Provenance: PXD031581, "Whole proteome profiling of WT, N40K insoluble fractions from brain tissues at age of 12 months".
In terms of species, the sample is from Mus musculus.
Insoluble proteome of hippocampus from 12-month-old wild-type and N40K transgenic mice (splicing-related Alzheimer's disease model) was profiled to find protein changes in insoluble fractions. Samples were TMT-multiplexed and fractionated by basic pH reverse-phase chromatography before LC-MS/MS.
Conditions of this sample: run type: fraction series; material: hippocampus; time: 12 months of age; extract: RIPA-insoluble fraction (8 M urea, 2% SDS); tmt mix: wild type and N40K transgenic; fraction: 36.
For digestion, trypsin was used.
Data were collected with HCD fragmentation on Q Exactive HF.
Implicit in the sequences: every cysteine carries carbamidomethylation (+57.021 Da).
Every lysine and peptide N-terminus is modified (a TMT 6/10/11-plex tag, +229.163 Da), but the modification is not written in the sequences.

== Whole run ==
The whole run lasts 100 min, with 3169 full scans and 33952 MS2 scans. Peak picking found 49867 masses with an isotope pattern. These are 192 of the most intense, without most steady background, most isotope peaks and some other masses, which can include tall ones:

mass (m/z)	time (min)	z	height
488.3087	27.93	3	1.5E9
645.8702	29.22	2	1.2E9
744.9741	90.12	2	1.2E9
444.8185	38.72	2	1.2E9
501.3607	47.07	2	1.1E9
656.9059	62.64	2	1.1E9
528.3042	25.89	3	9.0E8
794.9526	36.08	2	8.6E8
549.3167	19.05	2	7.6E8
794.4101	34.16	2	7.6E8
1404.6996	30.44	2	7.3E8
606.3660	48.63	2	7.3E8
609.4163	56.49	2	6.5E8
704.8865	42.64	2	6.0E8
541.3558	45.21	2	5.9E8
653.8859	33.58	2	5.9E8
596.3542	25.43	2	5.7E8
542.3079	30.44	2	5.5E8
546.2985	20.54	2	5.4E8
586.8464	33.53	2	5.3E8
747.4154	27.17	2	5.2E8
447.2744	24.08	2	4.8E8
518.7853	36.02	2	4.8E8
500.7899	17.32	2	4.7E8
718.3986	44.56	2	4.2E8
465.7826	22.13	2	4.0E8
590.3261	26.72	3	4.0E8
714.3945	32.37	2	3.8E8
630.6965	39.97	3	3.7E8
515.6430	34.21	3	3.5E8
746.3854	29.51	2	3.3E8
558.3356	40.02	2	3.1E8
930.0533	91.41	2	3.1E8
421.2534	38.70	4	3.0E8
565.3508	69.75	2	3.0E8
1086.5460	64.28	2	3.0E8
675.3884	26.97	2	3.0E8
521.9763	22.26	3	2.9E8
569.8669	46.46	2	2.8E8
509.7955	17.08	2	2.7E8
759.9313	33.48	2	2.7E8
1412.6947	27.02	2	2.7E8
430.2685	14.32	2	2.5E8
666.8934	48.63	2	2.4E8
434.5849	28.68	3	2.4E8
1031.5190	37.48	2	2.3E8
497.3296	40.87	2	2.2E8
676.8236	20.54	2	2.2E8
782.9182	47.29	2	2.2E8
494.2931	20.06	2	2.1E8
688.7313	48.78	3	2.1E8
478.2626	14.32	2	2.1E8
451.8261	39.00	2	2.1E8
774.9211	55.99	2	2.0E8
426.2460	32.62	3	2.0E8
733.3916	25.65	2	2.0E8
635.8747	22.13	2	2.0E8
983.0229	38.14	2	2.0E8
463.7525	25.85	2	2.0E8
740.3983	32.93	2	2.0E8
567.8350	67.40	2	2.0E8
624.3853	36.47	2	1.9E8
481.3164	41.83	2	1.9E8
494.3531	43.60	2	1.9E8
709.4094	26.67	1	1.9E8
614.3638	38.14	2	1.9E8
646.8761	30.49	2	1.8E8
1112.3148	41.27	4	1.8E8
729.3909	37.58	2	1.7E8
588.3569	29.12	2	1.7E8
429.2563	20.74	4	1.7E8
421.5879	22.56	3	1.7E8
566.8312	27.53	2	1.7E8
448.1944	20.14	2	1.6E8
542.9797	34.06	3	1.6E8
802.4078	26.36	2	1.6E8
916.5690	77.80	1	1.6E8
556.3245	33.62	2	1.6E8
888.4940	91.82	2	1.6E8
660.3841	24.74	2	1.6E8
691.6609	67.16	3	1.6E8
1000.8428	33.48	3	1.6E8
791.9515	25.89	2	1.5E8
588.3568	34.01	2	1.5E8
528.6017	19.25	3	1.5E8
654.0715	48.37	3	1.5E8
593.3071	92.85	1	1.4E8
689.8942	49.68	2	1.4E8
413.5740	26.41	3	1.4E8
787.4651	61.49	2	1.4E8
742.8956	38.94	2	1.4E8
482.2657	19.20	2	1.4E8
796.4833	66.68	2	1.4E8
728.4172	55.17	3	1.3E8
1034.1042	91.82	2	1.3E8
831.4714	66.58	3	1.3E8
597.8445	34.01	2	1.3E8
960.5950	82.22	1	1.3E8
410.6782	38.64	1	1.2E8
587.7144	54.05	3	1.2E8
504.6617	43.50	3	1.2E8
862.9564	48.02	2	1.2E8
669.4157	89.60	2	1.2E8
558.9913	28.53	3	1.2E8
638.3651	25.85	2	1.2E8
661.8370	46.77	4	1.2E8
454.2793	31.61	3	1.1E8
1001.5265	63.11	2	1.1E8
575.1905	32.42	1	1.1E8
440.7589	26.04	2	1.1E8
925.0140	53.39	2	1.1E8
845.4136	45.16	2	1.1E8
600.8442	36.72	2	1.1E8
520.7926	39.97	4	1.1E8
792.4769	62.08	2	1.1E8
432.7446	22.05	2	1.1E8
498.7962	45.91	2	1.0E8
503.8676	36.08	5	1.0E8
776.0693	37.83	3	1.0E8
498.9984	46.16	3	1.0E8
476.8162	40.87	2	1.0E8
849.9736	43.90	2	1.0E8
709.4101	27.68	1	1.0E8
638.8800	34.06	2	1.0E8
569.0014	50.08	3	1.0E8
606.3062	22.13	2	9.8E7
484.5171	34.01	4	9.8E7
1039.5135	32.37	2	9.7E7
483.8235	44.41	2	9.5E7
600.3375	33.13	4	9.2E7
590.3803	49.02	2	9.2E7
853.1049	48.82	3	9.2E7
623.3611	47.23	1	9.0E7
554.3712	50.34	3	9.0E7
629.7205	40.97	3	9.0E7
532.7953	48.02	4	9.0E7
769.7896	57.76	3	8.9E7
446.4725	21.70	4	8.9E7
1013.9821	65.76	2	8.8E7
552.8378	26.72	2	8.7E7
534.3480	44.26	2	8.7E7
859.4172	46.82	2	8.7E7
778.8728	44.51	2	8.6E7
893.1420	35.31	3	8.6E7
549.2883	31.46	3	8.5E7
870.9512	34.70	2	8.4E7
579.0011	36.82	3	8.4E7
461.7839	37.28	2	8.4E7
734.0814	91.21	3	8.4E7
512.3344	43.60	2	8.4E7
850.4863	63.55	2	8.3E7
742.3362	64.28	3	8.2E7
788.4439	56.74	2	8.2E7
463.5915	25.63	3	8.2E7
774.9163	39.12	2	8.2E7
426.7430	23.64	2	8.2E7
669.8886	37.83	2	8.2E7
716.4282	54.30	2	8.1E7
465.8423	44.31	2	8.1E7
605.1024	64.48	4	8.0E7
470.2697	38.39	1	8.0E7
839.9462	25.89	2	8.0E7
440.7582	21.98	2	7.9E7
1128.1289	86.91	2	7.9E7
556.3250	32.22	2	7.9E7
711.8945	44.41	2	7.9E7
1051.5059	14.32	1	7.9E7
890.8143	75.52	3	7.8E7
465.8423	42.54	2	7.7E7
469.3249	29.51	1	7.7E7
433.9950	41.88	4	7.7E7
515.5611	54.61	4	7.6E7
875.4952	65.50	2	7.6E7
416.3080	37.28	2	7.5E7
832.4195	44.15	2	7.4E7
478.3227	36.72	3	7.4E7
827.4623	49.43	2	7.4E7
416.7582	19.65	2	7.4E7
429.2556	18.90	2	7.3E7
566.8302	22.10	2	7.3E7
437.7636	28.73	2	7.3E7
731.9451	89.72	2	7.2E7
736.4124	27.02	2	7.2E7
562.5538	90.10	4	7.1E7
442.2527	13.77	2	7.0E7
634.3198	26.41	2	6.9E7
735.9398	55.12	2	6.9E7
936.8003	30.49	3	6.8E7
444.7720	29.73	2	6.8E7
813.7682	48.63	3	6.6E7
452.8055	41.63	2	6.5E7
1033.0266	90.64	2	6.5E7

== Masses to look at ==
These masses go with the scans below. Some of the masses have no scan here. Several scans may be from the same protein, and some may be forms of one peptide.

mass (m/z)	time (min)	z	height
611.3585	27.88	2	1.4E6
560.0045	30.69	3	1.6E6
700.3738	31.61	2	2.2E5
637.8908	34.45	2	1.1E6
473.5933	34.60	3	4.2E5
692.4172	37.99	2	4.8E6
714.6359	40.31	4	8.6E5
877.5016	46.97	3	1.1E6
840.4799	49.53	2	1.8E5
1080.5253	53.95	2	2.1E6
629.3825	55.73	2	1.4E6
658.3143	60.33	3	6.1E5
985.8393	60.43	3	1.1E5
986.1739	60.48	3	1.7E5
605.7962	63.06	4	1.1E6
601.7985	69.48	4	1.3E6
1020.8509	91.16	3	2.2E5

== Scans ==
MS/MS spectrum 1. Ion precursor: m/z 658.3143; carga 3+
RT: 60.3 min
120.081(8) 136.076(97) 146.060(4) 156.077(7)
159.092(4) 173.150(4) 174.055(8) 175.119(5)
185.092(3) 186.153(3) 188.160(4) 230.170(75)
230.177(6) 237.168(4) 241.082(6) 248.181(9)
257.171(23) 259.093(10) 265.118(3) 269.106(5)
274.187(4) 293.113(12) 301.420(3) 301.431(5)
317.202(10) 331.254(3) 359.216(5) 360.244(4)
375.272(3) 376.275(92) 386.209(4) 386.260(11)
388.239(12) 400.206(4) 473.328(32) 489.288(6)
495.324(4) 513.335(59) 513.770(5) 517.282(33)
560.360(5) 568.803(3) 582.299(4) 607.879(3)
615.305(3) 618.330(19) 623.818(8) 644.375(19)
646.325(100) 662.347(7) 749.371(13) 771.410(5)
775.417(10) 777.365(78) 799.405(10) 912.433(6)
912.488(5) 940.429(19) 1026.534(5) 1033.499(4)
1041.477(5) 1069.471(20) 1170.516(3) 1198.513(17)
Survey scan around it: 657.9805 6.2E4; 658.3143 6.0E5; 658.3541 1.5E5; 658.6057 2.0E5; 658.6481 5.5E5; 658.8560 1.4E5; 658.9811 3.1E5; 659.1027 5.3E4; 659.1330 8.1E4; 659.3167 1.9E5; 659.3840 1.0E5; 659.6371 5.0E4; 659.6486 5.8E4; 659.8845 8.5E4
Peak labels: 376.28 = y1 +K | 513.34 = y2 +H | 257.17 = y2^2 | 644.38 = y3 +M | 775.42 = y4 +M | 1033.50 = y6 +EE | 317.20 = b1 +S | 388.24 = b2 +A | 517.28 = b3 +E | 646.33 = b4 +E | 777.37 = b5 +M | 940.43 = b6 +Y | 1069.47 = b7 +E | 1198.51 = b8 +E | 495.32 = y2-18 | 360.24 = a2 | 489.29 = a3 | 618.33 = a4 | 749.37 = a5 | 912.43 = a6 | 1041.48 = a7 | 1170.52 = a8 | 241.08 = internal EE-18 | 259.09 = internal EE | 265.12 = internal YE-28 | 269.11 = internal MH | 293.11 = internal YE | 136.08 = immonium Y | 230.17 = whole tag
Possible identities:
- SAEEMYEEMMHK, firm
Source protein: Protein piccolo (Pclo, Q9QYX7)

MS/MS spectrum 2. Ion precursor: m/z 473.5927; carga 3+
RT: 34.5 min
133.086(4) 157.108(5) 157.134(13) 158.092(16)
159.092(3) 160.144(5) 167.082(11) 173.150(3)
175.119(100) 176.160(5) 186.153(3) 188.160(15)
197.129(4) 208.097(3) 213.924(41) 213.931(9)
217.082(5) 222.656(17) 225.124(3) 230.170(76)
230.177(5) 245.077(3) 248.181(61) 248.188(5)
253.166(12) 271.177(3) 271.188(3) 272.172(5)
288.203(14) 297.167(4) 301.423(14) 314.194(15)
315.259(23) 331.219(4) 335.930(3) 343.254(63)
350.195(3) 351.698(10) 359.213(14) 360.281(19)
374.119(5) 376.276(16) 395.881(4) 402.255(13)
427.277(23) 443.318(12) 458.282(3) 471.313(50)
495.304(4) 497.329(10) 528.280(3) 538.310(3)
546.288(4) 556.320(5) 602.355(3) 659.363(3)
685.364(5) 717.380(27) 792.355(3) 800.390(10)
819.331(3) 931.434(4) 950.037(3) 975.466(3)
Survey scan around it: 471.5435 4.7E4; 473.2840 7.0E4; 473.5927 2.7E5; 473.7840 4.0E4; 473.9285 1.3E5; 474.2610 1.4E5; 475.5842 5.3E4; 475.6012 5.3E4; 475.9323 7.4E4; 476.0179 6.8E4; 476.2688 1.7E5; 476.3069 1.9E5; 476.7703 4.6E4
Peak labels: 175.12 = y1 +R | 331.22 = y2 +R | 222.66 = y3^2 +L | 351.70 = y5^2 +EE | 343.25 = b1 +L | 471.31 = b2 +Q | 602.36 = b3 +M | 717.38 = b4 +D | 975.47 = b6 +EE | 157.11 = y1-18 | 158.09 = y1-17 | 314.19 = y2-17 | 427.28 = y3-17 | 556.32 = y4-17 | 685.36 = y5-17 | 800.39 = y6-17 | 931.43 = y7-17 | 315.26 = a1 | 443.32 = a2 | 217.08 = internal DE-28 | 245.08 = internal DE | 374.12 = internal DEE | 528.28 = internal EELR | 230.17 = whole tag
Possible identities:
- LQMDEELRR, firm
Source protein: Genetic suppressor element 1 (Gse1, Q3U3C9)

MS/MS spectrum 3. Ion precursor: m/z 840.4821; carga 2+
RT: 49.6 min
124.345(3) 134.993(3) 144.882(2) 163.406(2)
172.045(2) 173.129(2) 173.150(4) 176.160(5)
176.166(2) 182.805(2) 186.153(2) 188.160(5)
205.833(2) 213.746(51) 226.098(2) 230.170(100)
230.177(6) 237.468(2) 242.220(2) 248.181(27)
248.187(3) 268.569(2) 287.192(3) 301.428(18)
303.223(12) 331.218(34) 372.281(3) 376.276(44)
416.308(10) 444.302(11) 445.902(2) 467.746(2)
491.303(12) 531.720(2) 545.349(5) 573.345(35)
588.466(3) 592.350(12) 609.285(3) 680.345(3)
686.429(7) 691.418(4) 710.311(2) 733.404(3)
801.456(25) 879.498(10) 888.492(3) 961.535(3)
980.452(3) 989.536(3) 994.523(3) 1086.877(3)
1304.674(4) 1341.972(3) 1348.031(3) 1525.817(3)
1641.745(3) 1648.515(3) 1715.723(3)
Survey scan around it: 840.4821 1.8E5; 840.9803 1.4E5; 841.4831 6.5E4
Peak labels: 376.28 = y1 +K | 491.30 = y2 +D | 592.35 = y3 +T | 691.42 = y4 +V | 879.50 = y6 +ST | 994.52 = y7 +N[+0.9840] | 331.22 = b1 +T | 444.30 = b2 +I | 573.35 = b3 +E | 686.43 = b4 +L | 801.46 = b5 +N[+0.9840] | 888.49 = b6 +S | 989.54 = b7 +T | 1304.67 = b10 +VTD | 303.22 = a1 | 416.31 = a2 | 545.35 = a3 | 961.54 = a7 | 230.17 = whole tag
Possible identities:
- TIELN[+0.9840]STVTDK, firm
Source protein: Protein piccolo (Pclo, Q9QYX7)

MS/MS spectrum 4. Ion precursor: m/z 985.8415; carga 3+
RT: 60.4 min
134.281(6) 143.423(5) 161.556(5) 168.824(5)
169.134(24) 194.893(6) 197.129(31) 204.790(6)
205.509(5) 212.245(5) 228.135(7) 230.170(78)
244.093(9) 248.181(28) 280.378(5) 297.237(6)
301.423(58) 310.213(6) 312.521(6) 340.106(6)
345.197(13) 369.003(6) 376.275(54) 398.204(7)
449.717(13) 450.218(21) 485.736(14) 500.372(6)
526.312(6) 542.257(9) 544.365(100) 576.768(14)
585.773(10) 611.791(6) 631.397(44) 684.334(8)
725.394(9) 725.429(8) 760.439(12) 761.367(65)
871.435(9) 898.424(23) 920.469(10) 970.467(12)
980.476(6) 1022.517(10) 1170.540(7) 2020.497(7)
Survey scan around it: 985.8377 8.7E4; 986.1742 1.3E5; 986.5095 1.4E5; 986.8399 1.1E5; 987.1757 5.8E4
Peak labels: 376.28 = y1 +K | 544.37 = y3 +PA | 631.40 = y4 +S | 760.44 = y5 +E | 920.47 = y6 +C | 345.20 = b1 +D | 761.37 = b4 +WTE | 898.42 = b5 +H | 449.72 = b5^2 | 542.26 = b7^2 +AN | 1170.54 = b8 +S | 585.77 = b8^2 | 576.77 = b8-18^2 | 169.13 = internal PV-28 | 197.13 = internal PV | 228.14 = internal IN | 244.09 = internal NE | 310.21 = internal PVI | 398.20 = internal NSPV | 230.17 = whole tag
Possible identities:
- DWTEHANSPVIINEVTCESPAK, good
Source protein: SLIT and NTRK-like protein 2 (Slitrk2, Q810C0)

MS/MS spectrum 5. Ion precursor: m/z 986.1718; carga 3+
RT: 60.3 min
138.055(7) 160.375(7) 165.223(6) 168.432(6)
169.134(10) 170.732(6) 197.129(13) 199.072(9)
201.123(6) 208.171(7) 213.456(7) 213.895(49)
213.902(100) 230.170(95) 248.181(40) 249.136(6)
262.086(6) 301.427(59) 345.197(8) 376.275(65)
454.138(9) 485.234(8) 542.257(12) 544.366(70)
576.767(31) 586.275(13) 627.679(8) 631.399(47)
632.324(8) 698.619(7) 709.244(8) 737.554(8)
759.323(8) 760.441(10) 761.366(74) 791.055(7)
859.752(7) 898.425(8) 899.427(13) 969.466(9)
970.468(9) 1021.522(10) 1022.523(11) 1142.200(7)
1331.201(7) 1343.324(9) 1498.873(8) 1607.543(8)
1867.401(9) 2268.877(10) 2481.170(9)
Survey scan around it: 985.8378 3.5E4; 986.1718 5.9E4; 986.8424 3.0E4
Peak labels: 376.28 = y1 +K | 544.37 = y3 +PA | 631.40 = y4 +S | 760.44 = y5 +E | 1021.52 = y7 +TC | 345.20 = b1 +D | 632.32 = b3 +WT | 761.37 = b4 +E | 898.43 = b5 +H | 969.47 = b6 +A | 485.23 = b6^2 | 542.26 = b7^2 +N | 576.77 = b8-18^2 | 230.17 = whole tag | 899.43 = b5 iso1 | 970.47 = b6 iso1 | 1022.52 = y7 iso1
Possible identities:
- DWTEHANSPVIINEVTCESPAK at M+1, good
Source protein: SLIT and NTRK-like protein 2 (Slitrk2, Q810C0)

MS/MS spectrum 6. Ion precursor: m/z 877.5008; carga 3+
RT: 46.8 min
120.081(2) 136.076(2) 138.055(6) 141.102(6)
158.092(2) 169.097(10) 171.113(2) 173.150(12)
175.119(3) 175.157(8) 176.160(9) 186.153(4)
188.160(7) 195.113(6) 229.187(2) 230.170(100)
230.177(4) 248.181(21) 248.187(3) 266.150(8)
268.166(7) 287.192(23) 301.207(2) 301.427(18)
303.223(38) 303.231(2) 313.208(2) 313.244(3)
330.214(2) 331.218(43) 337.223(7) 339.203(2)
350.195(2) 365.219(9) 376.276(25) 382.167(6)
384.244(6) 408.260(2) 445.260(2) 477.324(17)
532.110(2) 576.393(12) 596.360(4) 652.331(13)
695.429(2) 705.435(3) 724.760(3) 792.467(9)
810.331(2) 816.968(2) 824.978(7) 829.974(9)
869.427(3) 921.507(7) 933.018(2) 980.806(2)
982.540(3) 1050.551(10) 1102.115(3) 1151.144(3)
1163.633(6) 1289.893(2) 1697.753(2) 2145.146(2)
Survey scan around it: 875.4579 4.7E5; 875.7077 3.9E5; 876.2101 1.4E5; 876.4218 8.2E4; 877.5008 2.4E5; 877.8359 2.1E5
Peak labels: 376.28 = y1 +K | 477.32 = y2 +T | 576.39 = y3 +V | 705.44 = y4 +E | 792.47 = y5 +S | 921.51 = y6 +E | 1050.55 = y7 +E | 1163.63 = y8 +L | 824.98 = y10^2 +QK | 933.02 = y12^2 +TD | 1102.12 = y16^2 | 331.22 = b1 +T | 596.36 = b4 +PPA | 695.43 = b5 +V | 982.54 = b8 +ATD | 303.22 = a1 | 266.15 = internal PPA | 268.17 = internal PAV | 339.20 = internal PAVA | 365.22 = internal PPAV | 230.17 = whole tag
Possible identities:
- TPPAVATDQKLEESEVTK, firm
Source protein: Protein piccolo (Pclo, Q9QYX7)

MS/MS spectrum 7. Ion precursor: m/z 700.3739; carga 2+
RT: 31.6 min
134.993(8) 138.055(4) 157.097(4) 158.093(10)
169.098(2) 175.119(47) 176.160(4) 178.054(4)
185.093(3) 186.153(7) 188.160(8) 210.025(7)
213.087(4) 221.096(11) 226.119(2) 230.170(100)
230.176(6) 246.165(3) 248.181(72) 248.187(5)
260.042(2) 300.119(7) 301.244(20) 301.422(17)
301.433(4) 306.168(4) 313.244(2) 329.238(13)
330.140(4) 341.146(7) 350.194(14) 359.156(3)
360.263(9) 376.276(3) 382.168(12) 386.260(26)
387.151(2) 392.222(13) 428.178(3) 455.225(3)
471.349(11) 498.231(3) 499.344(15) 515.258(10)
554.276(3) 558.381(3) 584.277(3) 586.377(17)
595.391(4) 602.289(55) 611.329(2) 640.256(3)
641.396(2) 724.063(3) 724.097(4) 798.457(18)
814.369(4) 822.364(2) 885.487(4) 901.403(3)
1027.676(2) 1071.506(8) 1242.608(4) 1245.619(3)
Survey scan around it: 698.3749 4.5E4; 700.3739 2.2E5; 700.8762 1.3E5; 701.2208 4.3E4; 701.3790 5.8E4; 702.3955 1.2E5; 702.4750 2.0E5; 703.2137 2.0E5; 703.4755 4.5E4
Peak labels: 175.12 = y1 +R | 515.26 = y5 | 602.29 = y6 +S | 814.37 = y8 +PD | 901.40 = y9 +S | 1071.51 = y11 +GL | 329.24 = b1 +V | 386.26 = b2 +G | 499.34 = b3 +L | 586.38 = b4 +S | 798.46 = b6 +PD | 885.49 = b7 +S | 158.09 = y1-17 | 330.14 = y3-17 | 498.23 = y5-17 | 584.28 = y6-18 | 301.24 = a1 | 471.35 = a3 | 558.38 = a4 | 157.10 = internal SP-28 | 169.10 = internal PA | 185.09 = internal SP | 213.09 = internal PD | 226.12 = internal PAG | 300.12 = internal SPD | 341.15 = internal PAGD | 387.15 = internal SPDS | 230.17 = whole tag
Possible identities:
- VGLSPDSPAGDR, firm
Source protein: Caskin-2 (Caskin2, Q8VHK1)

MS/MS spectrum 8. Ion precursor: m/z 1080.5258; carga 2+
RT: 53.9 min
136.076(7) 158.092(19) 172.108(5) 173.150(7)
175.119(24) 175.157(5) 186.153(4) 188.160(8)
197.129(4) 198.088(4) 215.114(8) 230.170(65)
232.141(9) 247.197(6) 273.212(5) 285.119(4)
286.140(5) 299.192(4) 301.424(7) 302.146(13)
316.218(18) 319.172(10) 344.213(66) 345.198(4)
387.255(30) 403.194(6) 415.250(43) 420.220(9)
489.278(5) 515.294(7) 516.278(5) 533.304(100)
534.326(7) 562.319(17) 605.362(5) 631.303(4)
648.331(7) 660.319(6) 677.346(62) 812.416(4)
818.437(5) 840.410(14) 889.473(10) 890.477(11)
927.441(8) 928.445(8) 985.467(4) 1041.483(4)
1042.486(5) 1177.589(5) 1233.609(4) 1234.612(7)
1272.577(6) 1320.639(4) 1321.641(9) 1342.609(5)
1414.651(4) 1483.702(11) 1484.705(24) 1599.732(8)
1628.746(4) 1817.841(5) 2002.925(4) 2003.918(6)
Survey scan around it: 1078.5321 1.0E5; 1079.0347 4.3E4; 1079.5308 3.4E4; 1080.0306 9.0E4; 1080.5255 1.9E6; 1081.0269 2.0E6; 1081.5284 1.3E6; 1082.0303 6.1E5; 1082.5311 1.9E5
Peak labels: 175.12 = y1 +R | 232.14 = y2 +G | 319.17 = y3 +S | 420.22 = y4 +T | 533.30 = y5 +L | 648.33 = y6 +D | 818.44 = y8 +AV | 889.47 = y9 +A | 1233.61 = y13 | 1320.64 = y14 +S | 1483.70 = y15 +Y | 344.21 = b1 +N | 415.25 = b2 +A | 562.32 = b3 +F | 677.35 = b4 +D | 840.41 = b5 +Y | 927.44 = b6 +S | 1041.48 = b8 +GG | 1342.61 = b11 +TEA | 158.09 = y1-17 | 215.11 = y2-17 | 302.15 = y3-17 | 403.19 = y4-17 | 515.29 = y5-18 | 516.28 = y5-17 | 631.30 = y6-17 | 660.32 = b4-17 | 316.22 = a1 | 387.26 = a2 | 534.33 = a3 | 812.42 = a5 | 286.14 = internal AVD | 136.08 = immonium Y | 230.17 = whole tag | 890.48 = y9 iso1 | 928.45 = b6 iso1 | 1042.49 = b8 iso1
Possible identities:
- NAFDYSGGTEAAVDLTSGR, firm
Source protein: Protein piccolo (Pclo, Q9QYX7)

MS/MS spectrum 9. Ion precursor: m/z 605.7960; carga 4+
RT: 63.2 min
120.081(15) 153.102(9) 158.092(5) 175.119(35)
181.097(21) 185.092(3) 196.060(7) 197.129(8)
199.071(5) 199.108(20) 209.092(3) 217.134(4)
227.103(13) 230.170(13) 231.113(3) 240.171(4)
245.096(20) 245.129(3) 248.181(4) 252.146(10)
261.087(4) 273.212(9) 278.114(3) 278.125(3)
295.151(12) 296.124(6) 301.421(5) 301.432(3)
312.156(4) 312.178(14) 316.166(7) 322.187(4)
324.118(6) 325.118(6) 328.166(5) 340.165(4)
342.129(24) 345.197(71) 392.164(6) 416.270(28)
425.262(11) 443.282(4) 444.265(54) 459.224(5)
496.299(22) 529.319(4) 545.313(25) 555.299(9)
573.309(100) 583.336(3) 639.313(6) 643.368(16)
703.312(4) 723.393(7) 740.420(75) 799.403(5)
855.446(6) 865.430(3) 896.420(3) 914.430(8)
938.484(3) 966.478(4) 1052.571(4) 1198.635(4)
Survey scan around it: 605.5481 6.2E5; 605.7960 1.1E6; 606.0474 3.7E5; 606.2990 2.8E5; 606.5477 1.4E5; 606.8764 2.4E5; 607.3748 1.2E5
Peak labels: 175.12 = y1 +R | 312.18 = y2 +H | 425.26 = y3 +I | 496.30 = y4 +A | 643.37 = y5 +F | 322.19 = y5^2 | 740.42 = y6 +P | 855.45 = y7 +D | 345.20 = b1 +D | 444.27 = b2 +V | 573.31 = b3 +E | 799.40 = b5 +PE | 914.43 = b6 +D | 158.09 = y1-17 | 295.15 = y2-17 | 723.39 = y6-17 | 938.48 = y8-64 | 1198.64 = y10-64 | 555.30 = b3-18 | 896.42 = b6-18 | 416.27 = a2 | 545.31 = a3 | 199.11 = internal EP-28 | 209.09 = internal EP-18 | 217.13 = internal PF-28 | 227.10 = internal EP | 245.10 = internal PM[+15.9949] | 245.13 = internal PF | 316.17 = internal PFA | 324.12 = internal PED-18 | 342.13 = internal PED | 392.16 = internal PM[+15.9949]F | 120.08 = immonium F | 230.17 = whole tag
Possible identities:
- DVEPEDPM[+15.9949]FLM[+15.9949]DPFAIHR, firm
Source protein: Myeloid leukemia factor 2 (Mlf2, Q99KX1)

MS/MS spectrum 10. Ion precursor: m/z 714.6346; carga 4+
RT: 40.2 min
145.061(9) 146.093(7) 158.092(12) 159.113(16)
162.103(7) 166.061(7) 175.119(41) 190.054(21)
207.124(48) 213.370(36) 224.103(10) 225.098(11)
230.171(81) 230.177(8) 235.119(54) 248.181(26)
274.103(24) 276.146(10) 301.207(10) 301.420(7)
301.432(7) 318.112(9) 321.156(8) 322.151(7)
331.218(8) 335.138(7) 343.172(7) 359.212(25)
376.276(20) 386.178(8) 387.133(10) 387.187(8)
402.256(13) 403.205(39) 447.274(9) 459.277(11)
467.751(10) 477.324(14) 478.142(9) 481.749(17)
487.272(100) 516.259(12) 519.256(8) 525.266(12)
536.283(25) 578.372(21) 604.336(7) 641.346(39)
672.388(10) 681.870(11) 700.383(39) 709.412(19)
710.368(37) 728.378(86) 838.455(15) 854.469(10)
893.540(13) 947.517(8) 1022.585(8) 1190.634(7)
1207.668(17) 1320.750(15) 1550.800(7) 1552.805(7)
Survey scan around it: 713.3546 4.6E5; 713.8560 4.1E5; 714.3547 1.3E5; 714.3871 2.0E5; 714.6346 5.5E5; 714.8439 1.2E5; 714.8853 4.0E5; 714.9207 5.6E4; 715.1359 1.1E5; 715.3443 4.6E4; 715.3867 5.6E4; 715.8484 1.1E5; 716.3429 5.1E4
Peak labels: 175.12 = y1 +R | 536.28 = y4 +PTY | 893.54 = y5 +K | 447.27 = y5^2 | 1022.59 = y6 +E | 1207.67 = y8 +GQ | 604.34 = y8^2 | 1320.75 = y9 +L | 359.21 = b1 +E | 487.27 = b2 +Q | 641.35 = b4 +PG | 728.38 = b5 +S | 481.75 = b7^2 +PH | 525.27 = b8^2 +S | 158.09 = y1-17 | 321.16 = y2-17 | 519.26 = y4-17 | 1190.63 = y8-17 | 710.37 = b5-18 | 516.26 = b8-18^2 | 331.22 = a1 | 459.28 = a2 | 700.38 = a5 | 145.06 = internal GS | 207.12 = internal PH-28 | 225.10 = internal HS | 235.12 = internal PH | 274.10 = internal SGE | 322.15 = internal SPH | 387.19 = internal SGEI | 672.39 = internal GQEK | 230.17 = whole tag
Possible identities:
- EQPGSPHSVSGEILGQEKPTYR at M+1, firm
Source protein: Protein piccolo (Pclo, Q9QYX7)

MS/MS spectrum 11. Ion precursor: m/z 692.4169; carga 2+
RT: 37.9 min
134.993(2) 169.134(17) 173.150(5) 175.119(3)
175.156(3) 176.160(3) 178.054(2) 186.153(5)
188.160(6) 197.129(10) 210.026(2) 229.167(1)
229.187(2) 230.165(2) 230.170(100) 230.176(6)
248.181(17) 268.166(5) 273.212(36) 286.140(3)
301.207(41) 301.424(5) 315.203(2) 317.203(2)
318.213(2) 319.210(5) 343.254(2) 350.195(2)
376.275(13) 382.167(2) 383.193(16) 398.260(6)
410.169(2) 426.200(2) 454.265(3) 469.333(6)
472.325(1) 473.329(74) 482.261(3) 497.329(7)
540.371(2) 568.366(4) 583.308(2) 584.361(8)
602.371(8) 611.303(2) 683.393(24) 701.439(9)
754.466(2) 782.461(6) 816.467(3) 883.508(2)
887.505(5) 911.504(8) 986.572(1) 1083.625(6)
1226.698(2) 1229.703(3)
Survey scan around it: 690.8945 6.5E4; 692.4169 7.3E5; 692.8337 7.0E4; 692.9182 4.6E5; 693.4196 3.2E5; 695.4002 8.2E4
Peak labels: 376.28 = y1 +K | 473.33 = y2 +P | 602.37 = y3 +E | 701.44 = y4 +V | 816.47 = y5 +D | 887.51 = y6 +A | 986.57 = y7 +V | 1083.63 = y8 +P | 301.21 = b1 +A | 398.26 = b2 +P | 497.33 = b3 +V | 568.37 = b4 +A | 683.39 = b5 +D | 782.46 = b6 +V | 911.50 = b7 +E | 584.36 = y3-18 | 273.21 = a1 | 469.33 = a3 | 540.37 = a4 | 754.47 = a6 | 883.51 = a7 | 169.13 = internal PV-28 | 197.13 = internal PV | 268.17 = internal PVA | 286.14 = internal VAD | 383.19 = internal PVAD | 482.26 = internal PVADV | 611.30 = internal PVADVE | 230.17 = whole tag
Possible identities:
- APVADVEPK, firm
Source protein: Protein piccolo (Pclo, Q9QYX7)

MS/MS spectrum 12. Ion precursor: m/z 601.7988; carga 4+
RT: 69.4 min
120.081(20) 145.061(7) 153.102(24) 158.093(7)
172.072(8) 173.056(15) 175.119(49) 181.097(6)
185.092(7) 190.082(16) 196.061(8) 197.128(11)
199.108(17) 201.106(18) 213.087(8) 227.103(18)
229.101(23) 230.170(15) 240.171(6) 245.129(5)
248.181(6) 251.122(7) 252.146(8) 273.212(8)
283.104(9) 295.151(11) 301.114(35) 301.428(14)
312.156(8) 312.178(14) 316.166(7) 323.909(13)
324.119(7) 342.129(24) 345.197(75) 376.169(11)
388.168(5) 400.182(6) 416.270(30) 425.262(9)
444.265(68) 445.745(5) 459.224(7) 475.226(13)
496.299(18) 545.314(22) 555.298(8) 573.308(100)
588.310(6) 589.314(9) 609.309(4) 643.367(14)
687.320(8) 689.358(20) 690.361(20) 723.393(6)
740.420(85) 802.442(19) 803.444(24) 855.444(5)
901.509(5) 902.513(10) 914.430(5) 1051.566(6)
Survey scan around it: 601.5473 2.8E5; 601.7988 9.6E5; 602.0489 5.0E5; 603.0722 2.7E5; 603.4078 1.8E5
Relative to scan 9, this peptide measures about 15.99 Da lighter. The peaks in common include that scan's b6, y1, y2, y3, y4, y5, y6 and y7.
Peak labels: 175.12 = y1 +R | 312.18 = y2 +H | 425.26 = y3 +I | 496.30 = y4 +A | 643.37 = y5 +F | 740.42 = y6 +P | 855.44 = y7 +D | 687.32 = y17^3 | 345.20 = b1 +D | 444.27 = b2 +V | 573.31 = b3 +E | 914.43 = b6 +PED | 158.09 = y1-17 | 295.15 = y2-17 | 723.39 = y6-17 | 1051.57 = y9-64 | 555.30 = b3-18 | 416.27 = a2 | 545.31 = a3 | 185.09 = internal DP-28 | 199.11 = internal EP-28 | 201.11 = internal PM-28 | 213.09 = internal DP | 227.10 = internal EP | 229.10 = internal PM | 245.13 = internal PF | 316.17 = internal PFA | 324.12 = internal PED-18 | 342.13 = internal PED | 376.17 = internal PMF | 120.08 = immonium F | 230.17 = whole tag
Possible identities:
- DVEPEDPMFLM[+15.9949]DPFAIHR, tentative
- DVEPEDPM[+15.9949]FLMDPFAIHR, speculative
Localization is not certain.
Source protein: Myeloid leukemia factor 2 (Mlf2, Q99KX1)

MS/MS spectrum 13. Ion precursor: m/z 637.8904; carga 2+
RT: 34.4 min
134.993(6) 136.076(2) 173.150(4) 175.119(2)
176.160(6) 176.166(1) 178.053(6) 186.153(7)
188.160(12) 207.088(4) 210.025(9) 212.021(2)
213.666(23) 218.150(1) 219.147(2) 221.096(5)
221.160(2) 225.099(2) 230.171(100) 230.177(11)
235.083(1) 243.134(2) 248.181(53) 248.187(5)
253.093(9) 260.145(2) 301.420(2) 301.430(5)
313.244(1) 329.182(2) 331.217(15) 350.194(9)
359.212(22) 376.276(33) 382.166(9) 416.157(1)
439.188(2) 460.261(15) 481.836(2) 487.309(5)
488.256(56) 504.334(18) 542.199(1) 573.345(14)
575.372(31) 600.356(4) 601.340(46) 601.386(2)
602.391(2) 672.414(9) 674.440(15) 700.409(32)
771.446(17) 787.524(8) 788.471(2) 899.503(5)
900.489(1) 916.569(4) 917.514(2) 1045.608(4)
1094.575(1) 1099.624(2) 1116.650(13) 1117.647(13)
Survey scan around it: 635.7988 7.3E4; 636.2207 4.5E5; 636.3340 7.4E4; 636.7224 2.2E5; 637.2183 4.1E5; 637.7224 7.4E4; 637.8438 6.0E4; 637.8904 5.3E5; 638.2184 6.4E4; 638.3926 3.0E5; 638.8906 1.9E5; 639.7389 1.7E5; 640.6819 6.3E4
Peak labels: 376.28 = y1 +K | 504.33 = y2 +Q | 575.37 = y3 +A | 674.44 = y4 +V | 787.52 = y5 +L | 916.57 = y6 +E | 359.21 = b1 +E | 488.26 = b2 +E | 601.34 = b3 +L | 700.41 = b4 +V | 771.45 = b5 +A | 899.50 = b6 +Q | 487.31 = y2-17 | 331.22 = a1 | 460.26 = a2 | 573.35 = a3 | 672.41 = a4 | 243.13 = internal EL | 230.17 = whole tag
Possible identities:
- EELVAQK, firm
Source protein: Genetic suppressor element 1 (Gse1, Q3U3C9)

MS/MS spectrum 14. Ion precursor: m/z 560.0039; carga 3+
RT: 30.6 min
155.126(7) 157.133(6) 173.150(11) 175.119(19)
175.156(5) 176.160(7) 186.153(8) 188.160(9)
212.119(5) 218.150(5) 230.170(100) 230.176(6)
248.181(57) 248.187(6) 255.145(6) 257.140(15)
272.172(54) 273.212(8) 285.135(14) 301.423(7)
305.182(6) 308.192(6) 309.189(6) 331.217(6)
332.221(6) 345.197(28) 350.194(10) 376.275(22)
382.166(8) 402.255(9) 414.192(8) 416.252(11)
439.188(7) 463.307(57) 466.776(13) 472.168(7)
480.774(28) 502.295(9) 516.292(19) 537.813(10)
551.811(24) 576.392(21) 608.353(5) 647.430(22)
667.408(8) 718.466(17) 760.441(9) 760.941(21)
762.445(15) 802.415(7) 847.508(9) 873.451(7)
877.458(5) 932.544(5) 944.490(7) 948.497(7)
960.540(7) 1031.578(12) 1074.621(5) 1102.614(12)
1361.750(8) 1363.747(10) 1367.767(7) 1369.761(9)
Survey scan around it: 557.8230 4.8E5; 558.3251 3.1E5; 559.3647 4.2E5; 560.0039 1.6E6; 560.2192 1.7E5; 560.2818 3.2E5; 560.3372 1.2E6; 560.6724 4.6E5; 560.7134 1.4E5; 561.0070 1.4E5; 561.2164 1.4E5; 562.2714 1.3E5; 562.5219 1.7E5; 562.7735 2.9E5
Peak labels: 376.28 = y1 +K | 463.31 = y2 +S | 576.39 = y3 +I | 647.43 = y4 +A | 718.47 = y5 +A | 847.51 = y6 +E | 667.41 = y8^2 +KE | 345.20 = b1 +D | 416.25 = b3^2 +KE | 960.54 = b4 +E | 480.77 = b4^2 | 1031.58 = b5 +A | 516.29 = b5^2 | 1102.61 = b6 +A | 551.81 = b6^2 | 608.35 = b7^2 +I | 932.54 = a4 | 1074.62 = a6 | 230.17 = whole tag
Possible identities:
- DKEEAAISK, firm
Source protein: Hamartin (Tsc1, Q9EP53)

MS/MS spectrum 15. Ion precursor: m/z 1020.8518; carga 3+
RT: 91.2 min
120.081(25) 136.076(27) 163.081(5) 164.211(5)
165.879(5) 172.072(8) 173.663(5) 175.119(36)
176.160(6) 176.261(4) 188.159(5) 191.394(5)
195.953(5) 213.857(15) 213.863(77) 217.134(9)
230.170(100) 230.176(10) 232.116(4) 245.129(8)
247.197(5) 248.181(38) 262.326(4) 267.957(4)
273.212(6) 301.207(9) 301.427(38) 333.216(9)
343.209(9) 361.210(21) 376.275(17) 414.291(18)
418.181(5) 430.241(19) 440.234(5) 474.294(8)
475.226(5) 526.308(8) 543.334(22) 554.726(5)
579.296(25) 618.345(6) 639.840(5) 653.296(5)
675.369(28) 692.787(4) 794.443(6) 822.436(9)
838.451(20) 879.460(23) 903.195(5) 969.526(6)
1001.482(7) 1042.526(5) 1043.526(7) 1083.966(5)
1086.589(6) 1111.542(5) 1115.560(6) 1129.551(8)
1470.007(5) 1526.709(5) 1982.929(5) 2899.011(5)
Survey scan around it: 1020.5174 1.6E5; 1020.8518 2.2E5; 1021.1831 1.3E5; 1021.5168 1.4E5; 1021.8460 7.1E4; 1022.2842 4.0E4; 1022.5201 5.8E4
Peak labels: 175.12 = y1 +R | 430.24 = y4 +PAS | 579.30 = y11^2 | 361.21 = b1 +M | 474.29 = b2 +L | 618.35 = b4 +SG | 675.37 = b5 +G | 822.44 = b6 +F | 879.46 = b7 +G | 1042.53 = b8 +Y | 1129.55 = b9 +S | 838.45 = y8-17 | 1111.54 = b9-18 | 333.22 = a1 | 794.44 = a6 | 120.08 = immonium F | 136.08 = immonium Y | 230.17 = whole tag | 1043.53 = b8 iso1
Possible identities:
- MLSGGFGYSPFLSITDGNMPATRPASR at M+1, good
Source protein: Myeloid leukemia factor 2 (Mlf2, Q99KX1)

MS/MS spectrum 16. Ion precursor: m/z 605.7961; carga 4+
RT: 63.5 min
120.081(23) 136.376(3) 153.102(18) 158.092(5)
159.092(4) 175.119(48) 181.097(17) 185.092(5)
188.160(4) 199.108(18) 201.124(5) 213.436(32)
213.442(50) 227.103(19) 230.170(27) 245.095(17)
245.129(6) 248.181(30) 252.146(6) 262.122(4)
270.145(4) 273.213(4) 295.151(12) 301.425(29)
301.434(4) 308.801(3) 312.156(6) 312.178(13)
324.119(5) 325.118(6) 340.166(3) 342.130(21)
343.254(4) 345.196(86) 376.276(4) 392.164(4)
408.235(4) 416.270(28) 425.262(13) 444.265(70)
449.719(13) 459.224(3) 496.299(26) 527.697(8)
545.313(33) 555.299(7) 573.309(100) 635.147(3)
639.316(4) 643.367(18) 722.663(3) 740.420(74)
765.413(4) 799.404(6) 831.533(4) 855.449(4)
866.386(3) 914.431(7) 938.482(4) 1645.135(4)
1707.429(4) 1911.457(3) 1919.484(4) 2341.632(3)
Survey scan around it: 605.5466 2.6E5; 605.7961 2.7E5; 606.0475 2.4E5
The same precursor as scan 9 and at about the same time. Shared peaks include that scan's b6, y1, y2, y3, y4, y5, y6 and y7.
Peak labels: 175.12 = y1 +R | 312.18 = y2 +H | 425.26 = y3 +I | 496.30 = y4 +A | 643.37 = y5 +F | 740.42 = y6 +P | 855.45 = y7 +D | 345.20 = b1 +D | 444.27 = b2 +V | 573.31 = b3 +E | 799.40 = b5 +PE | 914.43 = b6 +D | 158.09 = y1-17 | 295.15 = y2-17 | 408.24 = y3-17 | 938.48 = y8-64 | 555.30 = b3-18 | 416.27 = a2 | 545.31 = a3 | 199.11 = internal EP-28 | 227.10 = internal EP | 245.10 = internal PM[+15.9949] | 245.13 = internal PF | 324.12 = internal PED-18 | 342.13 = internal PED | 392.16 = internal PM[+15.9949]F | 120.08 = immonium F | 230.17 = whole tag
Possible identities:
- DVEPEDPM[+15.9949]FLM[+15.9949]DPFAIHR, firm
Source protein: Myeloid leukemia factor 2 (Mlf2, Q99KX1)

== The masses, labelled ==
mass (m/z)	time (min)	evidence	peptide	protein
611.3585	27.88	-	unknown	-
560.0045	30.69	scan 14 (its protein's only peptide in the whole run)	DKEEAAISK	Tsc1 (rests on one peptide)
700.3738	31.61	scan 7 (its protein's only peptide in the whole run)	VGLSPDSPAGDR	Caskin2 (rests on one peptide)
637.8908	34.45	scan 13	EELVAQK	Gse1
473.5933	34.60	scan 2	LQMDEELRR	Gse1
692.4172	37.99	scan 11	APVADVEPK	Pclo
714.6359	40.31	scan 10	EQPGSPHSVSGEILGQEKPTYR at M+1	Pclo
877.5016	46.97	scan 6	TPPAVATDQKLEESEVTK	Pclo
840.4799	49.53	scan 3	TIELN[+0.9840]STVTDK	Pclo
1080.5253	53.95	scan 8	NAFDYSGGTEAAVDLTSGR	Pclo
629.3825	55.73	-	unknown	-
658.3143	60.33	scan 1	SAEEMYEEMMHK	Pclo
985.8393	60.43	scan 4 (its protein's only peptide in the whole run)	DWTEHANSPVIINEVTCESPAK	Slitrk2 (rests on one peptide)
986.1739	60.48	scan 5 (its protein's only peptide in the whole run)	DWTEHANSPVIINEVTCESPAK at M+1	Slitrk2 (rests on one peptide)
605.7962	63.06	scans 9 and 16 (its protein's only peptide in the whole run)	DVEPEDPM[+15.9949]FLM[+15.9949]DPFAIHR	Mlf2 (rests on one peptide)
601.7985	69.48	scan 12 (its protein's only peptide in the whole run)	DVEPEDPMFLM[+15.9949]DPFAIHR (site uncertain)	Mlf2 (rests on one peptide)
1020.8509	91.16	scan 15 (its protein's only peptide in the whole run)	MLSGGFGYSPFLSITDGNMPATRPASR at M+1	Mlf2 (rests on one peptide)

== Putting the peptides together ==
- Scans 1, 3, 6, 8, 10 and 11: 6 peptides of Protein piccolo (Pclo, Q9QYX7). These scans cover residues 690-698, 1120-1137, 1604-1614, 1848-1859, 2284-2305 and 2940-2958 of its 5068 residues.
- Scans 2 and 13: 2 peptides of Genetic suppressor element 1 (Gse1, Q3U3C9). These scans cover residues 331-339 and 808-814 of its 1213 residues.
- Scans 9, 12, 15 and 16: 2 peptides of Myeloid leukemia factor 2 (Mlf2, Q99KX1). These scans cover residues 7-24 and 30-56 of its 247 residues.